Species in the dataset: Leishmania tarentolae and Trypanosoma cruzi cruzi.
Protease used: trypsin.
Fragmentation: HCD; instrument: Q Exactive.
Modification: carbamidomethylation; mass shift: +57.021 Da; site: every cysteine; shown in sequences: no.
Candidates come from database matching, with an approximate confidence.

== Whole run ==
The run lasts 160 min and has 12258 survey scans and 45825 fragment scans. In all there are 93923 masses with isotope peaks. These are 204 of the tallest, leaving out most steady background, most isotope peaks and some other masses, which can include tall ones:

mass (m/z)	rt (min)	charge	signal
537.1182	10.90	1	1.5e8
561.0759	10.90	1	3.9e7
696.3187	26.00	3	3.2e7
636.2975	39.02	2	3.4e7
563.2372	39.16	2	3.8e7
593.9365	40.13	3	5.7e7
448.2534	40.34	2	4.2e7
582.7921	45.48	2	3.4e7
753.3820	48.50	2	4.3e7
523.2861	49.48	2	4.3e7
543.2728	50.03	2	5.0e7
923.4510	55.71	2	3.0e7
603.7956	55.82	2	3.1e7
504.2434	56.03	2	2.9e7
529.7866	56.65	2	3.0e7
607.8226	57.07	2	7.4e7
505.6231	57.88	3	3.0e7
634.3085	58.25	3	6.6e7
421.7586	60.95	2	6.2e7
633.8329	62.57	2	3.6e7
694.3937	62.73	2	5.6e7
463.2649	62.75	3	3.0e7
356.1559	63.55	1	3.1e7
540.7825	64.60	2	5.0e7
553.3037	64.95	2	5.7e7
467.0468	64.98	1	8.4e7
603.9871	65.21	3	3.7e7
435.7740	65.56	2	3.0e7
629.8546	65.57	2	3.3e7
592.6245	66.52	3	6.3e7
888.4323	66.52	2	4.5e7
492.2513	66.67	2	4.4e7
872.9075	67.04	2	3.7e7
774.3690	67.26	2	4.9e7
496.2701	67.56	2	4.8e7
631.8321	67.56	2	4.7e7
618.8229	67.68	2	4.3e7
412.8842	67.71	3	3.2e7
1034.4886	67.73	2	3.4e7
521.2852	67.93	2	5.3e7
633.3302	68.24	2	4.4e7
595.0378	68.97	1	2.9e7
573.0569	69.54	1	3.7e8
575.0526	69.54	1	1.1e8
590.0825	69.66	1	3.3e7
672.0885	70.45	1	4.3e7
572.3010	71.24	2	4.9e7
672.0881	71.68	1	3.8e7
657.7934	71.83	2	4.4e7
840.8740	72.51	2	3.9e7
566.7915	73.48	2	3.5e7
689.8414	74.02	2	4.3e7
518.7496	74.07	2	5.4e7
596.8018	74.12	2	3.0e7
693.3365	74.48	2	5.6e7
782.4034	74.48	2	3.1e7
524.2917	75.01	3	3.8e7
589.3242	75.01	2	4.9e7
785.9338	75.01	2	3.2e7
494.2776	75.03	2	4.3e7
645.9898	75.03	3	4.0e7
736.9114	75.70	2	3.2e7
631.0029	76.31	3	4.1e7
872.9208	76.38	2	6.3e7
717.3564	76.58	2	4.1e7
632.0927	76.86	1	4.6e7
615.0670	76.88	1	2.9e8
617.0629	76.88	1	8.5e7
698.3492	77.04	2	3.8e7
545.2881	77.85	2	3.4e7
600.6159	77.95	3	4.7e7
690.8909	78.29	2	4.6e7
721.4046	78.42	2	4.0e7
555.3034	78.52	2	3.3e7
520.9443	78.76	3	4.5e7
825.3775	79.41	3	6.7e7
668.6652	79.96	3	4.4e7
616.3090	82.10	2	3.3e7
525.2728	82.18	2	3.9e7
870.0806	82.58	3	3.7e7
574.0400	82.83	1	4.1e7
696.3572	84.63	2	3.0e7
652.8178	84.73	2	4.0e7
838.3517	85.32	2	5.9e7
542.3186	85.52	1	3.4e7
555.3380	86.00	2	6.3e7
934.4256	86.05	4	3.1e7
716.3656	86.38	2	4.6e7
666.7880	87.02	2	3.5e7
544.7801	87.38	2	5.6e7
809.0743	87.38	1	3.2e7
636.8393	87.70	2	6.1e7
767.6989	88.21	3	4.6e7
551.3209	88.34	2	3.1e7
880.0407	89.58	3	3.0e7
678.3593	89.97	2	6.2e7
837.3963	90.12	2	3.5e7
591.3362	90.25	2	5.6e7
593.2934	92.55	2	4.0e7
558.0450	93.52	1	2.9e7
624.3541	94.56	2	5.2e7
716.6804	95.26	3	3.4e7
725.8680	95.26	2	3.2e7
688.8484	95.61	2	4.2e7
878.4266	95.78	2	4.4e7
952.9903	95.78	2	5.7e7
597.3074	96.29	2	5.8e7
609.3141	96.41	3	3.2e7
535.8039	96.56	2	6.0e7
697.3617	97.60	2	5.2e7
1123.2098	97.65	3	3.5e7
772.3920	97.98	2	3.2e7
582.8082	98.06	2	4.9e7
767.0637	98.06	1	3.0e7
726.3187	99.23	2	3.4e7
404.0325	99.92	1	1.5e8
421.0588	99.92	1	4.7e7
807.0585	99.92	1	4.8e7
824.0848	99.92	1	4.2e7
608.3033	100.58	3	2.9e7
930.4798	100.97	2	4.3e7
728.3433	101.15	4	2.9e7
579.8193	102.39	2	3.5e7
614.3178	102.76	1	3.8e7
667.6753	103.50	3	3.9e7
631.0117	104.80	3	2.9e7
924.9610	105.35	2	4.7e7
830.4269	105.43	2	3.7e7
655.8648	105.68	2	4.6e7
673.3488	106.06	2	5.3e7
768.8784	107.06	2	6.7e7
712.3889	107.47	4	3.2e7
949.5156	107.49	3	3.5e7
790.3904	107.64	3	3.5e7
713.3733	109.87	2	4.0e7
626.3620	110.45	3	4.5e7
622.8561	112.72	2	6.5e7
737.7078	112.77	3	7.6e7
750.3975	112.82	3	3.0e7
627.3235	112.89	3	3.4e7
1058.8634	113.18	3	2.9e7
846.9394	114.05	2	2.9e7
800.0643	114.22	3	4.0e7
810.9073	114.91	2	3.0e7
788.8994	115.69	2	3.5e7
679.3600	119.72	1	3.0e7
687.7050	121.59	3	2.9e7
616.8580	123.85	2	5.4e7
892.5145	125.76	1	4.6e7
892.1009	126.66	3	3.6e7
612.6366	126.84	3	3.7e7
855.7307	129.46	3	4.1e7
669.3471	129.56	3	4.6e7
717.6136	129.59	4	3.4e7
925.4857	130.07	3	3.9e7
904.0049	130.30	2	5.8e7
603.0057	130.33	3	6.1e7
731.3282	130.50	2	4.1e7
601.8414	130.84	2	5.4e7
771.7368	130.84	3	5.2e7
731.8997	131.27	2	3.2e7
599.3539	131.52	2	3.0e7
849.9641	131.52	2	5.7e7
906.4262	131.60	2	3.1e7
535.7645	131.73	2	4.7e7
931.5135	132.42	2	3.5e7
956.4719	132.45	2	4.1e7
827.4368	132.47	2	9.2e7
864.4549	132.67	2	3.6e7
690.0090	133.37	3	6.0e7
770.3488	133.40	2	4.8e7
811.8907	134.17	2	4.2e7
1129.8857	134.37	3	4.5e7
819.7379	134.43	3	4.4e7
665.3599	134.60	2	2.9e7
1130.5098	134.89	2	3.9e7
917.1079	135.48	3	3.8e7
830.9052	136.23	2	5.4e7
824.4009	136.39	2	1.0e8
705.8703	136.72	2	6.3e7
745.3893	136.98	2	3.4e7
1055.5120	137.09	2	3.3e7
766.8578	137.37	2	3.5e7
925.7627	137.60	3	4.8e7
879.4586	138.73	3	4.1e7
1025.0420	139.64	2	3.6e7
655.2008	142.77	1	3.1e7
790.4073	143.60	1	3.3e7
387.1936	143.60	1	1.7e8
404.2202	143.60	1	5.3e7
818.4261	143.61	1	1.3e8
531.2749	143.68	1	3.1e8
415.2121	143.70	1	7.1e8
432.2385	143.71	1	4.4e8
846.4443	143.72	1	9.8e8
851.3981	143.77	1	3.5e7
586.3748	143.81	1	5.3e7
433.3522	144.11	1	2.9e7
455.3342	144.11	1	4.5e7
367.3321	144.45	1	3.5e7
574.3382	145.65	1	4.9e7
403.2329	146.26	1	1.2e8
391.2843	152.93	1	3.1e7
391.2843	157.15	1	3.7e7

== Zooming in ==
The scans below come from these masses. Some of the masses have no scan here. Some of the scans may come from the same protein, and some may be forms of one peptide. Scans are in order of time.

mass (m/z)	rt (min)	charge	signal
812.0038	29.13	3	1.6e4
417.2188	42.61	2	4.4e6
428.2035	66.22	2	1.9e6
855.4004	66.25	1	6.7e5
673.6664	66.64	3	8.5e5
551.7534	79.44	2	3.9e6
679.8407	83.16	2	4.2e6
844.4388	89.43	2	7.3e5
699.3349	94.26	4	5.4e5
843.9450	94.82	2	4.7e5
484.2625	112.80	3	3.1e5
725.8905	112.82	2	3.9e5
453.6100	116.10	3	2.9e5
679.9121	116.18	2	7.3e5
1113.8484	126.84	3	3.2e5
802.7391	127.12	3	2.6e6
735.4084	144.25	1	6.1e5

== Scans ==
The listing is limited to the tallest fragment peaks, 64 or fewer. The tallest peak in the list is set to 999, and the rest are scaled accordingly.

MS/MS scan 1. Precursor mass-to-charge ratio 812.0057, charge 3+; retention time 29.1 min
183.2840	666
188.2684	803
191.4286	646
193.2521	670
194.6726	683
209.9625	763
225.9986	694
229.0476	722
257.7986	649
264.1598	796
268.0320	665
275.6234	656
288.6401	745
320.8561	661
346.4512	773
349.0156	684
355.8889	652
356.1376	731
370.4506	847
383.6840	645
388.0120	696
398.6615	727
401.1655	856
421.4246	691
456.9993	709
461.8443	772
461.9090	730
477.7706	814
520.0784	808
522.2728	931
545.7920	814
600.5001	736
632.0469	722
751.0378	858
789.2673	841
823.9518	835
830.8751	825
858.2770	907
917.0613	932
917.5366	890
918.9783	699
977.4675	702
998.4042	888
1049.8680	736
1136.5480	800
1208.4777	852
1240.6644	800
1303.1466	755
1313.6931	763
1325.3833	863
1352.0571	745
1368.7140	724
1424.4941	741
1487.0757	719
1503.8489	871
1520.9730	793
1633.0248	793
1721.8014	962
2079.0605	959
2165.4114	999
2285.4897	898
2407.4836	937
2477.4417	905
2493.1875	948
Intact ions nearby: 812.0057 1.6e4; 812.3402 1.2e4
Interpreted peaks: -
Top hit: no peptide assigned

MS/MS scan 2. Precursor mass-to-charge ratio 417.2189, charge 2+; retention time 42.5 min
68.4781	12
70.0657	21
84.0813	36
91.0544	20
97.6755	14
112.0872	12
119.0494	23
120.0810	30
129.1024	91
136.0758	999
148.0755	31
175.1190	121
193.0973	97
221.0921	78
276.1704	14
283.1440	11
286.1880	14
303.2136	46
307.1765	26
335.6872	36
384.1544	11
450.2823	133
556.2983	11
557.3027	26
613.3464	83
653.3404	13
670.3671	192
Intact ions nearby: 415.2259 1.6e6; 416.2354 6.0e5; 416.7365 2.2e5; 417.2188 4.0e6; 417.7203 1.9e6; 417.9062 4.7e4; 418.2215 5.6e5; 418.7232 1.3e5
Interpreted peaks: -
Top hit: unknown

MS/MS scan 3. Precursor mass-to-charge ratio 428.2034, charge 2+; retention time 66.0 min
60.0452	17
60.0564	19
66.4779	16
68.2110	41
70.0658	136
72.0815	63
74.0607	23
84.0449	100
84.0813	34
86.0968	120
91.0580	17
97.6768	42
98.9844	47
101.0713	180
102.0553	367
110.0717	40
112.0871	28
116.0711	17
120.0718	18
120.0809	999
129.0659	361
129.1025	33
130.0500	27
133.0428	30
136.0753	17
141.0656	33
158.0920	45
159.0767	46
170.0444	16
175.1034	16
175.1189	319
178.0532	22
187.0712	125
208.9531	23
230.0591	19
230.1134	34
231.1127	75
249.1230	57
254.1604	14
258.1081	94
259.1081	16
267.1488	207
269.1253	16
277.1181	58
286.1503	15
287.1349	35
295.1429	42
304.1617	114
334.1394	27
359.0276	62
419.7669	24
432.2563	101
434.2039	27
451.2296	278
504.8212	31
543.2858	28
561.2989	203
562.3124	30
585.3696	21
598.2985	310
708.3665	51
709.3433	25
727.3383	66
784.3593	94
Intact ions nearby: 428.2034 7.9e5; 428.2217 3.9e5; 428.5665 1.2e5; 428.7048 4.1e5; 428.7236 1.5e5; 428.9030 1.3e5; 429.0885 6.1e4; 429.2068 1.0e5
Interpreted peaks: 175.1189 y1 +R, 304.1617 y2 +E, 451.2296 y3 +F, 598.2985 y4 +F, 727.3383 y5 +E, 784.3593 y6 +G, 129.0659 b2 +AG, 258.1081 b3 +E, 158.0920 y1-NH3, 286.1503 y2-H2O, 287.1349 y2-NH3, 434.2039 y3-NH3, 101.0713 a2, 230.1134 a3, 159.0767 internal GE-CO, 187.0712 internal GE, 249.1230 internal EF-CO, 259.1081 internal EF-H2O, 267.1488 internal FF-CO, 277.1181 internal EF, 295.1429 internal FF, 334.1394 internal GEF, 84.0449 imm E-H2O, 102.0553 imm E, 112.0871 imm R-NH3, 120.0809 imm F
Top hit: AGEFFER
Confidence: 0.99
Runners-up: -

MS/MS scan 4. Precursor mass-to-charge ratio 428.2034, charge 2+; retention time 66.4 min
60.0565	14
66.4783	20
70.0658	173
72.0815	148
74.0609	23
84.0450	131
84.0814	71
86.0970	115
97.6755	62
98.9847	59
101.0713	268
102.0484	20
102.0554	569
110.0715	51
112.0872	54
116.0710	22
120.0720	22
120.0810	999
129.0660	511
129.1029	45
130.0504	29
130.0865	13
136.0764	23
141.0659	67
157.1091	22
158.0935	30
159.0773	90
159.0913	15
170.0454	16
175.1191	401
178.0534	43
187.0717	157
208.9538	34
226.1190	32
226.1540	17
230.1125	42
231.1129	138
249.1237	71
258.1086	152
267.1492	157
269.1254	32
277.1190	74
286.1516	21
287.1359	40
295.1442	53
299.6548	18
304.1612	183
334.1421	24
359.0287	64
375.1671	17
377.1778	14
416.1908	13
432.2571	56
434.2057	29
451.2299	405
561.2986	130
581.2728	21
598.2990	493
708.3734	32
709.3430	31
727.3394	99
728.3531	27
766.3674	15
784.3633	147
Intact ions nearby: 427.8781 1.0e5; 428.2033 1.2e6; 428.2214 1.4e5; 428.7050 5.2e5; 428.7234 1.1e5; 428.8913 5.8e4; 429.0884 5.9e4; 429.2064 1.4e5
The same precursor as scan 3 and at about the same time. Shared peaks include that scan's b2, b3, y1, y2, y3, y4, y5 and y6.
Interpreted peaks: 175.1191 y1 +R, 304.1612 y2 +E, 451.2299 y3 +F, 598.2990 y4 +F, 299.6548 y4++, 727.3394 y5 +E, 784.3633 y6 +G, 129.0660 b2 +AG, 258.1086 b3 +E, 157.1091 y1-H2O, 158.0935 y1-NH3, 286.1516 y2-H2O, 287.1359 y2-NH3, 434.2057 y3-NH3, 581.2728 y4-NH3, 101.0713 a2, 230.1125 a3, 159.0773 internal GE-CO, 187.0717 internal GE, 249.1237 internal EF-CO, 267.1492 internal FF-CO, 277.1190 internal EF, 295.1442 internal FF, 334.1421 internal GEF, 84.0450 imm E-H2O, 102.0554 imm E, 112.0872 imm R-NH3, 120.0810 imm F
Top hit: AGEFFER
Confidence: 0.99
Runners-up: -

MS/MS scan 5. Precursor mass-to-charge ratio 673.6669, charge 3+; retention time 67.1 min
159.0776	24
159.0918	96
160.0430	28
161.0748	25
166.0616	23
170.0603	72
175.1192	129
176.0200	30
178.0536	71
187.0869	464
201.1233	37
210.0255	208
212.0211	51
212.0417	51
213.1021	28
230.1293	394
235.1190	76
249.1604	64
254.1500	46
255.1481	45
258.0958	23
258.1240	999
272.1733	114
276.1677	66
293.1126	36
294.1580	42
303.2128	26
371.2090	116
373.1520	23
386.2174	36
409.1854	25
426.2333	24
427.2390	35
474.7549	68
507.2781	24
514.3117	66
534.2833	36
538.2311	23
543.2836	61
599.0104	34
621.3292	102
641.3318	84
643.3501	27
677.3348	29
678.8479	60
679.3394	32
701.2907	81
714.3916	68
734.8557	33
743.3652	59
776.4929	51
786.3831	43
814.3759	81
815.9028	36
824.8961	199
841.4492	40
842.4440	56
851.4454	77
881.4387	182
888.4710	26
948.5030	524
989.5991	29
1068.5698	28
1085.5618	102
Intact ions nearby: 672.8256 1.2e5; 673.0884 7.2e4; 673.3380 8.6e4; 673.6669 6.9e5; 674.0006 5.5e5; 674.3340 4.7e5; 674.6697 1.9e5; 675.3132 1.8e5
Interpreted peaks: 175.1192 y1 +R, 272.1733 y2 +P, 386.2174 y3 +N, 514.3117 y4 +K, 643.3501 y5 +E, 714.3916 y6 +A, 851.4454 y7 +H, 426.2333 y7++, 948.5030 y8 +P, 474.7549 y8++, 1085.5618 y9 +H, 543.2836 y9++, 621.3292 y11++ +GV, 678.8479 y12++ +D, 743.3652 y13++ +E, 824.8961 y14++ +Y, 881.4387 y15++ +L, 258.1240 b2 +AW, 371.2090 b3 +L, 255.1481 y2-NH3, 534.2833 y9-H2O++, 734.8557 y13-NH3++, 230.1293 a2, 235.1190 internal HP, 293.1126 internal YE, 294.1580 internal GVH, 409.1854 internal DGVH, 677.3348 internal PHAEKN, 159.0918 imm W
Top hit: AWLYEDGVHPHAEKNPR
Confidence: 0.90
Runners-up: -

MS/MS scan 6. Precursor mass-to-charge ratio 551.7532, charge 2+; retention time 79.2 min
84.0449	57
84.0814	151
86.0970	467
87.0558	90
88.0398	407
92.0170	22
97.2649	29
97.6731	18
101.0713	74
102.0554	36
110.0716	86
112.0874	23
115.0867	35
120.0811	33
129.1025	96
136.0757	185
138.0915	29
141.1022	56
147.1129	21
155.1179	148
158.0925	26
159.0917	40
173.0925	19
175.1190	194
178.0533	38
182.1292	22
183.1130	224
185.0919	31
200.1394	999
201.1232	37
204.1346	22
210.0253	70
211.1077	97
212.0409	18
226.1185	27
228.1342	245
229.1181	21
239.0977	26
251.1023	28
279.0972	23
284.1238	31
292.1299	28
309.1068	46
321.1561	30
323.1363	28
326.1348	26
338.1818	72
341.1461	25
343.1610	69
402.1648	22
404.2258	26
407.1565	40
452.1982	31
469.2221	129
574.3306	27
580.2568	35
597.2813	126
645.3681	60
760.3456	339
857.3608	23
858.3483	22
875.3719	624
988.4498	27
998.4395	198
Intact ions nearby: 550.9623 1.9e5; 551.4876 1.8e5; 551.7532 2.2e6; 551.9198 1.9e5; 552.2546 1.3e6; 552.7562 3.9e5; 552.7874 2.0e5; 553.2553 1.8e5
Interpreted peaks: 175.1190 y1 +R, 338.1818 y2 +Y, 469.2221 y3 +M, 597.2813 y4 +Q, 760.3456 y5 +Y, 875.3719 y6 +D, 988.4498 y7 +L, 228.1342 b2 +NL, 343.1610 b3 +D, 158.0925 y1-NH3, 321.1561 y2-NH3, 452.1982 y3-NH3, 580.2568 y4-NH3, 857.3608 y6-H2O, 858.3483 y6-NH3, 211.1077 b2-NH3, 326.1348 b3-NH3, 87.0558 a1, 200.1394 a2, 201.1232 internal LD-CO, 229.1181 internal LD, 251.1023 internal DY-CO, 279.0972 internal DY, 292.1299 internal YQ, 407.1565 internal DYQ, 84.0449 imm Q-NH3, 86.0970 imm L/I, 88.0398 imm D, 101.0713 imm Q, 112.0874 imm R-NH3, 136.0757 imm Y
Top hit: NLDYQMYR
Confidence: 0.99
Runners-up: -

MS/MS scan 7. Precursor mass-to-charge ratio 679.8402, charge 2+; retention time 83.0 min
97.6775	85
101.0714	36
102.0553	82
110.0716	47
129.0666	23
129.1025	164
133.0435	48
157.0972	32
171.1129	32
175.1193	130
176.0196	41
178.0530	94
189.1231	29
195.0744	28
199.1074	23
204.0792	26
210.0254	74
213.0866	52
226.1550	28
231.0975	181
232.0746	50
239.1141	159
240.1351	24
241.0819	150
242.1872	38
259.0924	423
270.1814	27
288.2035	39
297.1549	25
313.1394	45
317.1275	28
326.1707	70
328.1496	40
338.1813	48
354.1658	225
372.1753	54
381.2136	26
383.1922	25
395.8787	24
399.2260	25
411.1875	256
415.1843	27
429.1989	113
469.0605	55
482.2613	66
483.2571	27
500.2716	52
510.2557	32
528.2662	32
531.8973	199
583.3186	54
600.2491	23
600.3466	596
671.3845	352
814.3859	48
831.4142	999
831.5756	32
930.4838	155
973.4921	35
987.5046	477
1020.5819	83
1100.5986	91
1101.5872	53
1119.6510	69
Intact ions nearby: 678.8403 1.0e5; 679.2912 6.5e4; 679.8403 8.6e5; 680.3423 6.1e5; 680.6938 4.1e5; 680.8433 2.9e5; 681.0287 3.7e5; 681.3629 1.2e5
Interpreted peaks: -
Top hit: no reliable match

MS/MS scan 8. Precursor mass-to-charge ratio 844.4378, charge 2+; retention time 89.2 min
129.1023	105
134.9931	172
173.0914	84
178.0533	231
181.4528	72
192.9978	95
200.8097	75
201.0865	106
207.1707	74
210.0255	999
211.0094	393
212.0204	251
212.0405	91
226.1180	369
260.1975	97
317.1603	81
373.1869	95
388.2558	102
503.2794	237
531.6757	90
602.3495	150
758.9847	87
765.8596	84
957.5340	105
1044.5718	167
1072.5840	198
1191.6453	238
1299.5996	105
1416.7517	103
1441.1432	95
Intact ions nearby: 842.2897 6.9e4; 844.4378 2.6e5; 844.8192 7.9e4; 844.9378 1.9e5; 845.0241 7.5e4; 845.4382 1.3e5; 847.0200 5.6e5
Interpreted peaks: 260.1975 y2 +IK, 388.2558 y4 +GA, 503.2794 y5 +N[+0.9840], 602.3495 y6 +V, 957.5340 y10, 1044.5718 y11 +S, 1191.6453 y12 +F, 1416.7517 y14 +PQ, 201.0865 b2 +EA, 129.1023 y1-H2O, 173.0914 a2, 373.1869 internal PQF
Top hit: EAAPQFSGQAVVN[+0.9840]GAIK
Confidence: 0.99
Runners-up: -

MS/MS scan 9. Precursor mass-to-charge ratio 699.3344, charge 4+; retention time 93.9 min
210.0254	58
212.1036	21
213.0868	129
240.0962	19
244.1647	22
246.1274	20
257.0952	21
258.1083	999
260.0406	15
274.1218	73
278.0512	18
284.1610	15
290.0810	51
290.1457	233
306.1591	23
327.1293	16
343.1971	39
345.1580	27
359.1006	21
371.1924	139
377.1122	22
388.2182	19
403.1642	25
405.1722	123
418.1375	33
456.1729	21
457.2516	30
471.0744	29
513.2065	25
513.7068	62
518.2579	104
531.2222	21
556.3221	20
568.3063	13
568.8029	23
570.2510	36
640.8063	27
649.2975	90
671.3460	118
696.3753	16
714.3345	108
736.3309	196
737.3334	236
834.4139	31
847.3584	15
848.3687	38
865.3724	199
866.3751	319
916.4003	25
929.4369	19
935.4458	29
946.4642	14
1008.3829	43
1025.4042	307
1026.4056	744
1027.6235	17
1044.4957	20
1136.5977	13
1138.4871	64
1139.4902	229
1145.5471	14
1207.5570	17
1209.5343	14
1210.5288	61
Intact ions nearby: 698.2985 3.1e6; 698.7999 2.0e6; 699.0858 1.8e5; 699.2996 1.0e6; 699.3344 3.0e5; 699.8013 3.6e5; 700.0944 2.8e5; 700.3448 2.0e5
Interpreted peaks: -
Top hit: no peptide assigned
Some peaks fit a peptide that may have been co-isolated: DAALCESMLDDR [z=2] - 258.1083 b3, 290.1457 y2, 371.1924 b4, 405.1722 y3, 518.2579 y4, 531.2222 b5, 649.2975 y5, 736.3309 y6, 865.3724 y7, 1025.4042 y8, 1138.4871 y9

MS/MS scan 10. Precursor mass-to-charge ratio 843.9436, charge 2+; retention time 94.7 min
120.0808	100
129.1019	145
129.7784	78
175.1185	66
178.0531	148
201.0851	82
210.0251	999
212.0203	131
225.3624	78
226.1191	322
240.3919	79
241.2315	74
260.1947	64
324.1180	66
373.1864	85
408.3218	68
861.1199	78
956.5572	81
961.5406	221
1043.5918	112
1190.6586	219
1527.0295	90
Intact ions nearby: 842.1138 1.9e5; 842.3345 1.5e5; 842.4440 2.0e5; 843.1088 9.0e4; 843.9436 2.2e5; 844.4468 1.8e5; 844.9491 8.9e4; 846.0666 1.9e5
Relative to scan 8, the neutral mass is about 0.99 Da lighter. Shared peaks include that scan's b2 and y2. Moved by the same mass: scan 8's y10 to 956.5572, y11 to 1043.5918, y12 to 1190.6586.
Interpreted peaks: 260.1947 y2 +IK, 956.5572 y10, 1043.5918 y11 +S, 1190.6586 y12 +F, 201.0851 b2 +EA, 129.1019 y1-H2O, 120.0808 imm F
Top hit: EAAPQFSGQAVVNGAIK
Confidence: 0.90
Runners-up: -

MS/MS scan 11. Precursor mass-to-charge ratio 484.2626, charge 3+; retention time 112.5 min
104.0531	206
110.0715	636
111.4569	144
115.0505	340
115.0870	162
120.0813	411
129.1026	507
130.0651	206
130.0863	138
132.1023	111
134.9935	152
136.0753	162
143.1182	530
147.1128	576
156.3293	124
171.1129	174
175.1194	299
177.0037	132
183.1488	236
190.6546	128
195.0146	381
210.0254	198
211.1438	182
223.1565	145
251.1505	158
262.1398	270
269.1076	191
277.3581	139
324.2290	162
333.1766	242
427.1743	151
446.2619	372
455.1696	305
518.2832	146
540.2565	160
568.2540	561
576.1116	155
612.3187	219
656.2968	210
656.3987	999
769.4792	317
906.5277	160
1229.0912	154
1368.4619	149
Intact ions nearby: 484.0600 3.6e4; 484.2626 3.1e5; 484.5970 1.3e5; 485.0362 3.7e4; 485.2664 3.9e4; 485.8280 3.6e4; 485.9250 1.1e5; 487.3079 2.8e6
Interpreted peaks: 147.1128 y1 +K, 262.1398 y2 +D, 333.1766 y3 +A, 446.2619 y4 +L, 656.3987 y6 +PI, 769.4792 y7 +I, 906.5277 y8 +H, 612.3187 y11++ +GEM, 115.0505 b2 +GG, 129.1026 y1-H2O, 130.0863 y1-NH3, 324.2290 internal IPI, 455.1696 internal GEMH, 104.0531 imm M, 110.0715 imm H
Top hit: GGLGEMHIPILADK
Confidence: 0.99
Runners-up: -

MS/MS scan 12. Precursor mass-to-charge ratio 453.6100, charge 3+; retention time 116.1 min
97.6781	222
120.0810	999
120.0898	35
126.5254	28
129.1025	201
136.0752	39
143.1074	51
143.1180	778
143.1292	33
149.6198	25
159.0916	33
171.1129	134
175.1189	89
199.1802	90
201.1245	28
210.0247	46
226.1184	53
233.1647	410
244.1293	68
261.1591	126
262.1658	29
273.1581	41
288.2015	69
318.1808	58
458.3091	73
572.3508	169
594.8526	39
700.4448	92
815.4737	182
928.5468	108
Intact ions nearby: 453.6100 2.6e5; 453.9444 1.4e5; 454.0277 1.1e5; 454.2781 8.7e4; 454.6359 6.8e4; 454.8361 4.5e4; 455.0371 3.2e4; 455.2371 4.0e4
Interpreted peaks: 175.1189 y1 +R, 288.2015 y2 +L, 458.3091 y4 +GI, 572.3508 y5 +N, 700.4448 y6 +K, 815.4737 y7 +D, 928.5468 y8 +I, 594.8526 y10++ +FI, 171.1129 b2 +GL, 318.1808 b3 +F, 143.1180 a2, 233.1647 internal LF-CO, 244.1293 internal DK, 261.1591 internal LF, 120.0810 imm F
Top hit: GLFIIDKNGILR
Confidence: 0.99
Runners-up: -

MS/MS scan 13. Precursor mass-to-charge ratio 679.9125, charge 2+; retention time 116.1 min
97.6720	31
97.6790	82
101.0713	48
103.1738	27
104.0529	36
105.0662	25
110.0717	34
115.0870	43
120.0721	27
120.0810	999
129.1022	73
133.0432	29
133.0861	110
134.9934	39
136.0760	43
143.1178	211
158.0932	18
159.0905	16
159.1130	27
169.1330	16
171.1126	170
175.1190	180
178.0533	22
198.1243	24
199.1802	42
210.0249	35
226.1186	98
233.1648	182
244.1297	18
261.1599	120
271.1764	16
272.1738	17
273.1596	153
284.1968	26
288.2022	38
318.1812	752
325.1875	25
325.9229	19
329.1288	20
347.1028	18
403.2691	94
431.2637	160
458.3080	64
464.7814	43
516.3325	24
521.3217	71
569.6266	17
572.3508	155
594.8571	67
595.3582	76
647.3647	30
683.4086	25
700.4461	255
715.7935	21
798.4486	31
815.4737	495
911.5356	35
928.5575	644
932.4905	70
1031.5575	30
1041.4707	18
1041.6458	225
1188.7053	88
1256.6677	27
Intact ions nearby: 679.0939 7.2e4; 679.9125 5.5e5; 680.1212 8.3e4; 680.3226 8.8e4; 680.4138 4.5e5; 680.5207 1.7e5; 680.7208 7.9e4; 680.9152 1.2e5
The same neutral mass as scan 12, at another charge and at about the same time. Shared peaks include scan 12's y1, y2, y4, y5, y6, y7, y8 and y10++.
Interpreted peaks: 175.1190 y1 +R, 288.2022 y2 +L, 458.3080 y4 +GI, 572.3508 y5 +N, 700.4461 y6 +K, 815.4737 y7 +D, 928.5575 y8 +I, 464.7814 y8++, 1041.6458 y9 +I, 521.3217 y9++, 1188.7053 y10 +F, 594.8571 y10++, 171.1126 b2 +GL, 318.1812 b3 +F, 431.2637 b4 +I, 158.0932 y1-NH3, 271.1764 y2-NH3, 798.4486 y7-NH3, 911.5356 y8-NH3, 143.1178 a2, 403.2691 a4, 233.1648 internal LF-CO, 244.1297 internal DK, 261.1599 internal LF, 284.1968 internal GIL, 120.0810 imm F, 595.3582 y10++ isotope
Top hit: GLFIIDKNGILR
Confidence: 0.99
Runners-up: -

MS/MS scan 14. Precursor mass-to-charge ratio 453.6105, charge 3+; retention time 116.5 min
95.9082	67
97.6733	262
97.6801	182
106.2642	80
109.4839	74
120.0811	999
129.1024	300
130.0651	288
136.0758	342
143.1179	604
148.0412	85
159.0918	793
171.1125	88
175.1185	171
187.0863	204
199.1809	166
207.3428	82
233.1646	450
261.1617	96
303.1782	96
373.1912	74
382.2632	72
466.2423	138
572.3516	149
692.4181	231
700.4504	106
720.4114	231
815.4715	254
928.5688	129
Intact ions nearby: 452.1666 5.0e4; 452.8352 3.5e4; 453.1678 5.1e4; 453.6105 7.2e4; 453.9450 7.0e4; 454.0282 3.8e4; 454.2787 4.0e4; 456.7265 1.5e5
The same neutral mass as scan 13, at another charge and at about the same time. Shared peaks include that scan's b2, y1, y5, y6 and y7.
Interpreted peaks: 175.1185 y1 +R, 572.3516 y5, 700.4504 y6 +K, 815.4715 y7 +D, 171.1125 b2 +GL, 143.1179 a2, 120.0811 imm F
Top hit: GLFIIDKNGILR
Confidence: 0.99
Runners-up: -

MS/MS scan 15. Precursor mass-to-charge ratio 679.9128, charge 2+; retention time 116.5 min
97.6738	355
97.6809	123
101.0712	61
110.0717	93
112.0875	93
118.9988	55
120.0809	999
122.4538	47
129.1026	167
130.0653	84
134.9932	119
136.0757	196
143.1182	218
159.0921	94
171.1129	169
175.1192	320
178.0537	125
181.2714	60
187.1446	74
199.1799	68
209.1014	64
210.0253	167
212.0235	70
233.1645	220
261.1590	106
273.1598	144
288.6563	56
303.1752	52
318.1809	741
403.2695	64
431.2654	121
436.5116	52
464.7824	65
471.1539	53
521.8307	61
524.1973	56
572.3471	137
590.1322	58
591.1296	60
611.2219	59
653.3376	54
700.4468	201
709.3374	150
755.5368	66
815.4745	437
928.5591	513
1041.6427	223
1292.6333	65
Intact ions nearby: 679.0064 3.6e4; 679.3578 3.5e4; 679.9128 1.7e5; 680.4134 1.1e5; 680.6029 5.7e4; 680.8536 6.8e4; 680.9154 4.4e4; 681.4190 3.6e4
The same precursor as scan 13 and at about the same time. Recurring here: that scan's b4, y1, y5, y6, y7, y8, y8++ and y9.
Interpreted peaks: 175.1192 y1 +R, 572.3471 y5, 700.4468 y6 +K, 815.4745 y7 +D, 928.5591 y8 +I, 464.7824 y8++, 1041.6427 y9 +I, 171.1129 b2 +GL, 318.1809 b3 +F, 431.2654 b4 +I, 143.1182 a2, 403.2695 a4, 233.1645 internal LF-CO, 261.1590 internal LF, 112.0875 imm R-NH3, 120.0809 imm F
Top hit: GLFIIDKNGILR
Confidence: 0.99
Runners-up: -

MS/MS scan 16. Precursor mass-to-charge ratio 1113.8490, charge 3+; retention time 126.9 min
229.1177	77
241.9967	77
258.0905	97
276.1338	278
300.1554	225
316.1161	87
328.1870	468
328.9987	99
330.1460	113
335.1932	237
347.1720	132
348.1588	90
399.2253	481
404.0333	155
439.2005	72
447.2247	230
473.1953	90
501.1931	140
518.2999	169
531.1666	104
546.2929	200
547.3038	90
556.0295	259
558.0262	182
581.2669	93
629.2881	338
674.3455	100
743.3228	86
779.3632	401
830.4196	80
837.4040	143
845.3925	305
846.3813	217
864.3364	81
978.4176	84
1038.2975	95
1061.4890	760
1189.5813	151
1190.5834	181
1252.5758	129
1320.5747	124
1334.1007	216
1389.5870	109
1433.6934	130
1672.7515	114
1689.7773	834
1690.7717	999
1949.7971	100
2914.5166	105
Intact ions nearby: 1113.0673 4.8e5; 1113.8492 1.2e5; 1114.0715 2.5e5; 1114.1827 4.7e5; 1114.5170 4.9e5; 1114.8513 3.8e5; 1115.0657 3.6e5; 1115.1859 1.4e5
Interpreted peaks: 335.1932 y3 +TSK, 581.2669 y5 +MD, 779.3632 y7 +PT, 1061.4890 y10 +PGQ, 1189.5813 y11 +K, 1689.7773 y15, 845.3925 y15++, 328.1870 b3 +VVE, 399.2253 b4 +A, 546.2929 b5 +F, 674.3455 b6 +Q, 1672.7515 y15-NH3, 518.2999 a5, 229.1177 internal VE, 258.0905 internal PC, 276.1338 internal FQ, 300.1554 internal VEA, 316.1161 internal ADE, 330.1460 internal PTM, 347.1720 internal AFQ, 348.1588 internal EAF, 439.2005 internal FQY, 447.2247 internal VEAF, 501.1931 internal PCGW, 629.2881 internal PCGWK, 1190.5834 y11 isotope, 1690.7717 y15 isotope
Top hit: VVEAFQYADENGDVIPCGWKPGQPTMDTSK
Confidence: 0.90
Runners-up: -

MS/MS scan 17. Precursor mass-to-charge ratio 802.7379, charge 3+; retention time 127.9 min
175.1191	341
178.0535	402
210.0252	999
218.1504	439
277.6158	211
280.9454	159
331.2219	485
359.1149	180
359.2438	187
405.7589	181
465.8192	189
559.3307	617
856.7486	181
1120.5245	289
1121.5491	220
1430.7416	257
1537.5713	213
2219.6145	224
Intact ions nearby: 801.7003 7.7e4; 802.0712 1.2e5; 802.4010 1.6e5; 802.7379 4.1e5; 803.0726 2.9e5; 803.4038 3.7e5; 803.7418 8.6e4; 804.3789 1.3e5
Interpreted peaks: -
Top hit: not identified

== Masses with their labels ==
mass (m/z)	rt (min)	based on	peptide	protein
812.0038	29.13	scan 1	not assigned	-
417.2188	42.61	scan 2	not assigned	-
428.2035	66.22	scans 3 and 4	AGEFFER	thioredoxin-dependent peroxiredoxin (A0A640KHY3)
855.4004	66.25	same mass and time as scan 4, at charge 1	AGEFFER	thioredoxin-dependent peroxiredoxin (A0A640KHY3)
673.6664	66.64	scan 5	AWLYEDGVHPHAEKNPR	50s ribosomal protein L13-like protein (A0A640KTI1)
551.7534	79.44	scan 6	NLDYQMYR	thioredoxin-dependent peroxiredoxin (A0A640KHY3)
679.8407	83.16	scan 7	not assigned	-
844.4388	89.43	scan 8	EAAPQFSGQAVVN[+0.9840]GAIK	thioredoxin-dependent peroxiredoxin (A0A640KHY3)
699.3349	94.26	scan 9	not assigned	-
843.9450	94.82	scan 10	EAAPQFSGQAVVNGAIK	thioredoxin-dependent peroxiredoxin (A0A640KHY3)
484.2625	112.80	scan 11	GGLGEMHIPILADK	thioredoxin-dependent peroxiredoxin (A0A640KHY3)
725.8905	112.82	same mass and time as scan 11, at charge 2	GGLGEMHIPILADK	thioredoxin-dependent peroxiredoxin (A0A640KHY3)
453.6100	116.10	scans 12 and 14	GLFIIDKNGILR	thioredoxin-dependent peroxiredoxin (A0A640KHY3)
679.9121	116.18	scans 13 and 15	GLFIIDKNGILR	thioredoxin-dependent peroxiredoxin (A0A640KHY3)
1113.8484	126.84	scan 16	VVEAFQYADENGDVIPCGWKPGQPTMDTSK	thioredoxin-dependent peroxiredoxin (A0A640KHY3)
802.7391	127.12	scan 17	not assigned	-
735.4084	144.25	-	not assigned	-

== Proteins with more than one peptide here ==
- Scans 3, 4, 6, 8, 10, 11, 12, 13, 14, 15 and 16: 6 peptides of thioredoxin-dependent peroxiredoxin (LtaPh_2300500, A0A640KHY3). These scans cover residues 28-35, 41-57, 125-138, 159-170 and 189-225 of its 227 residues.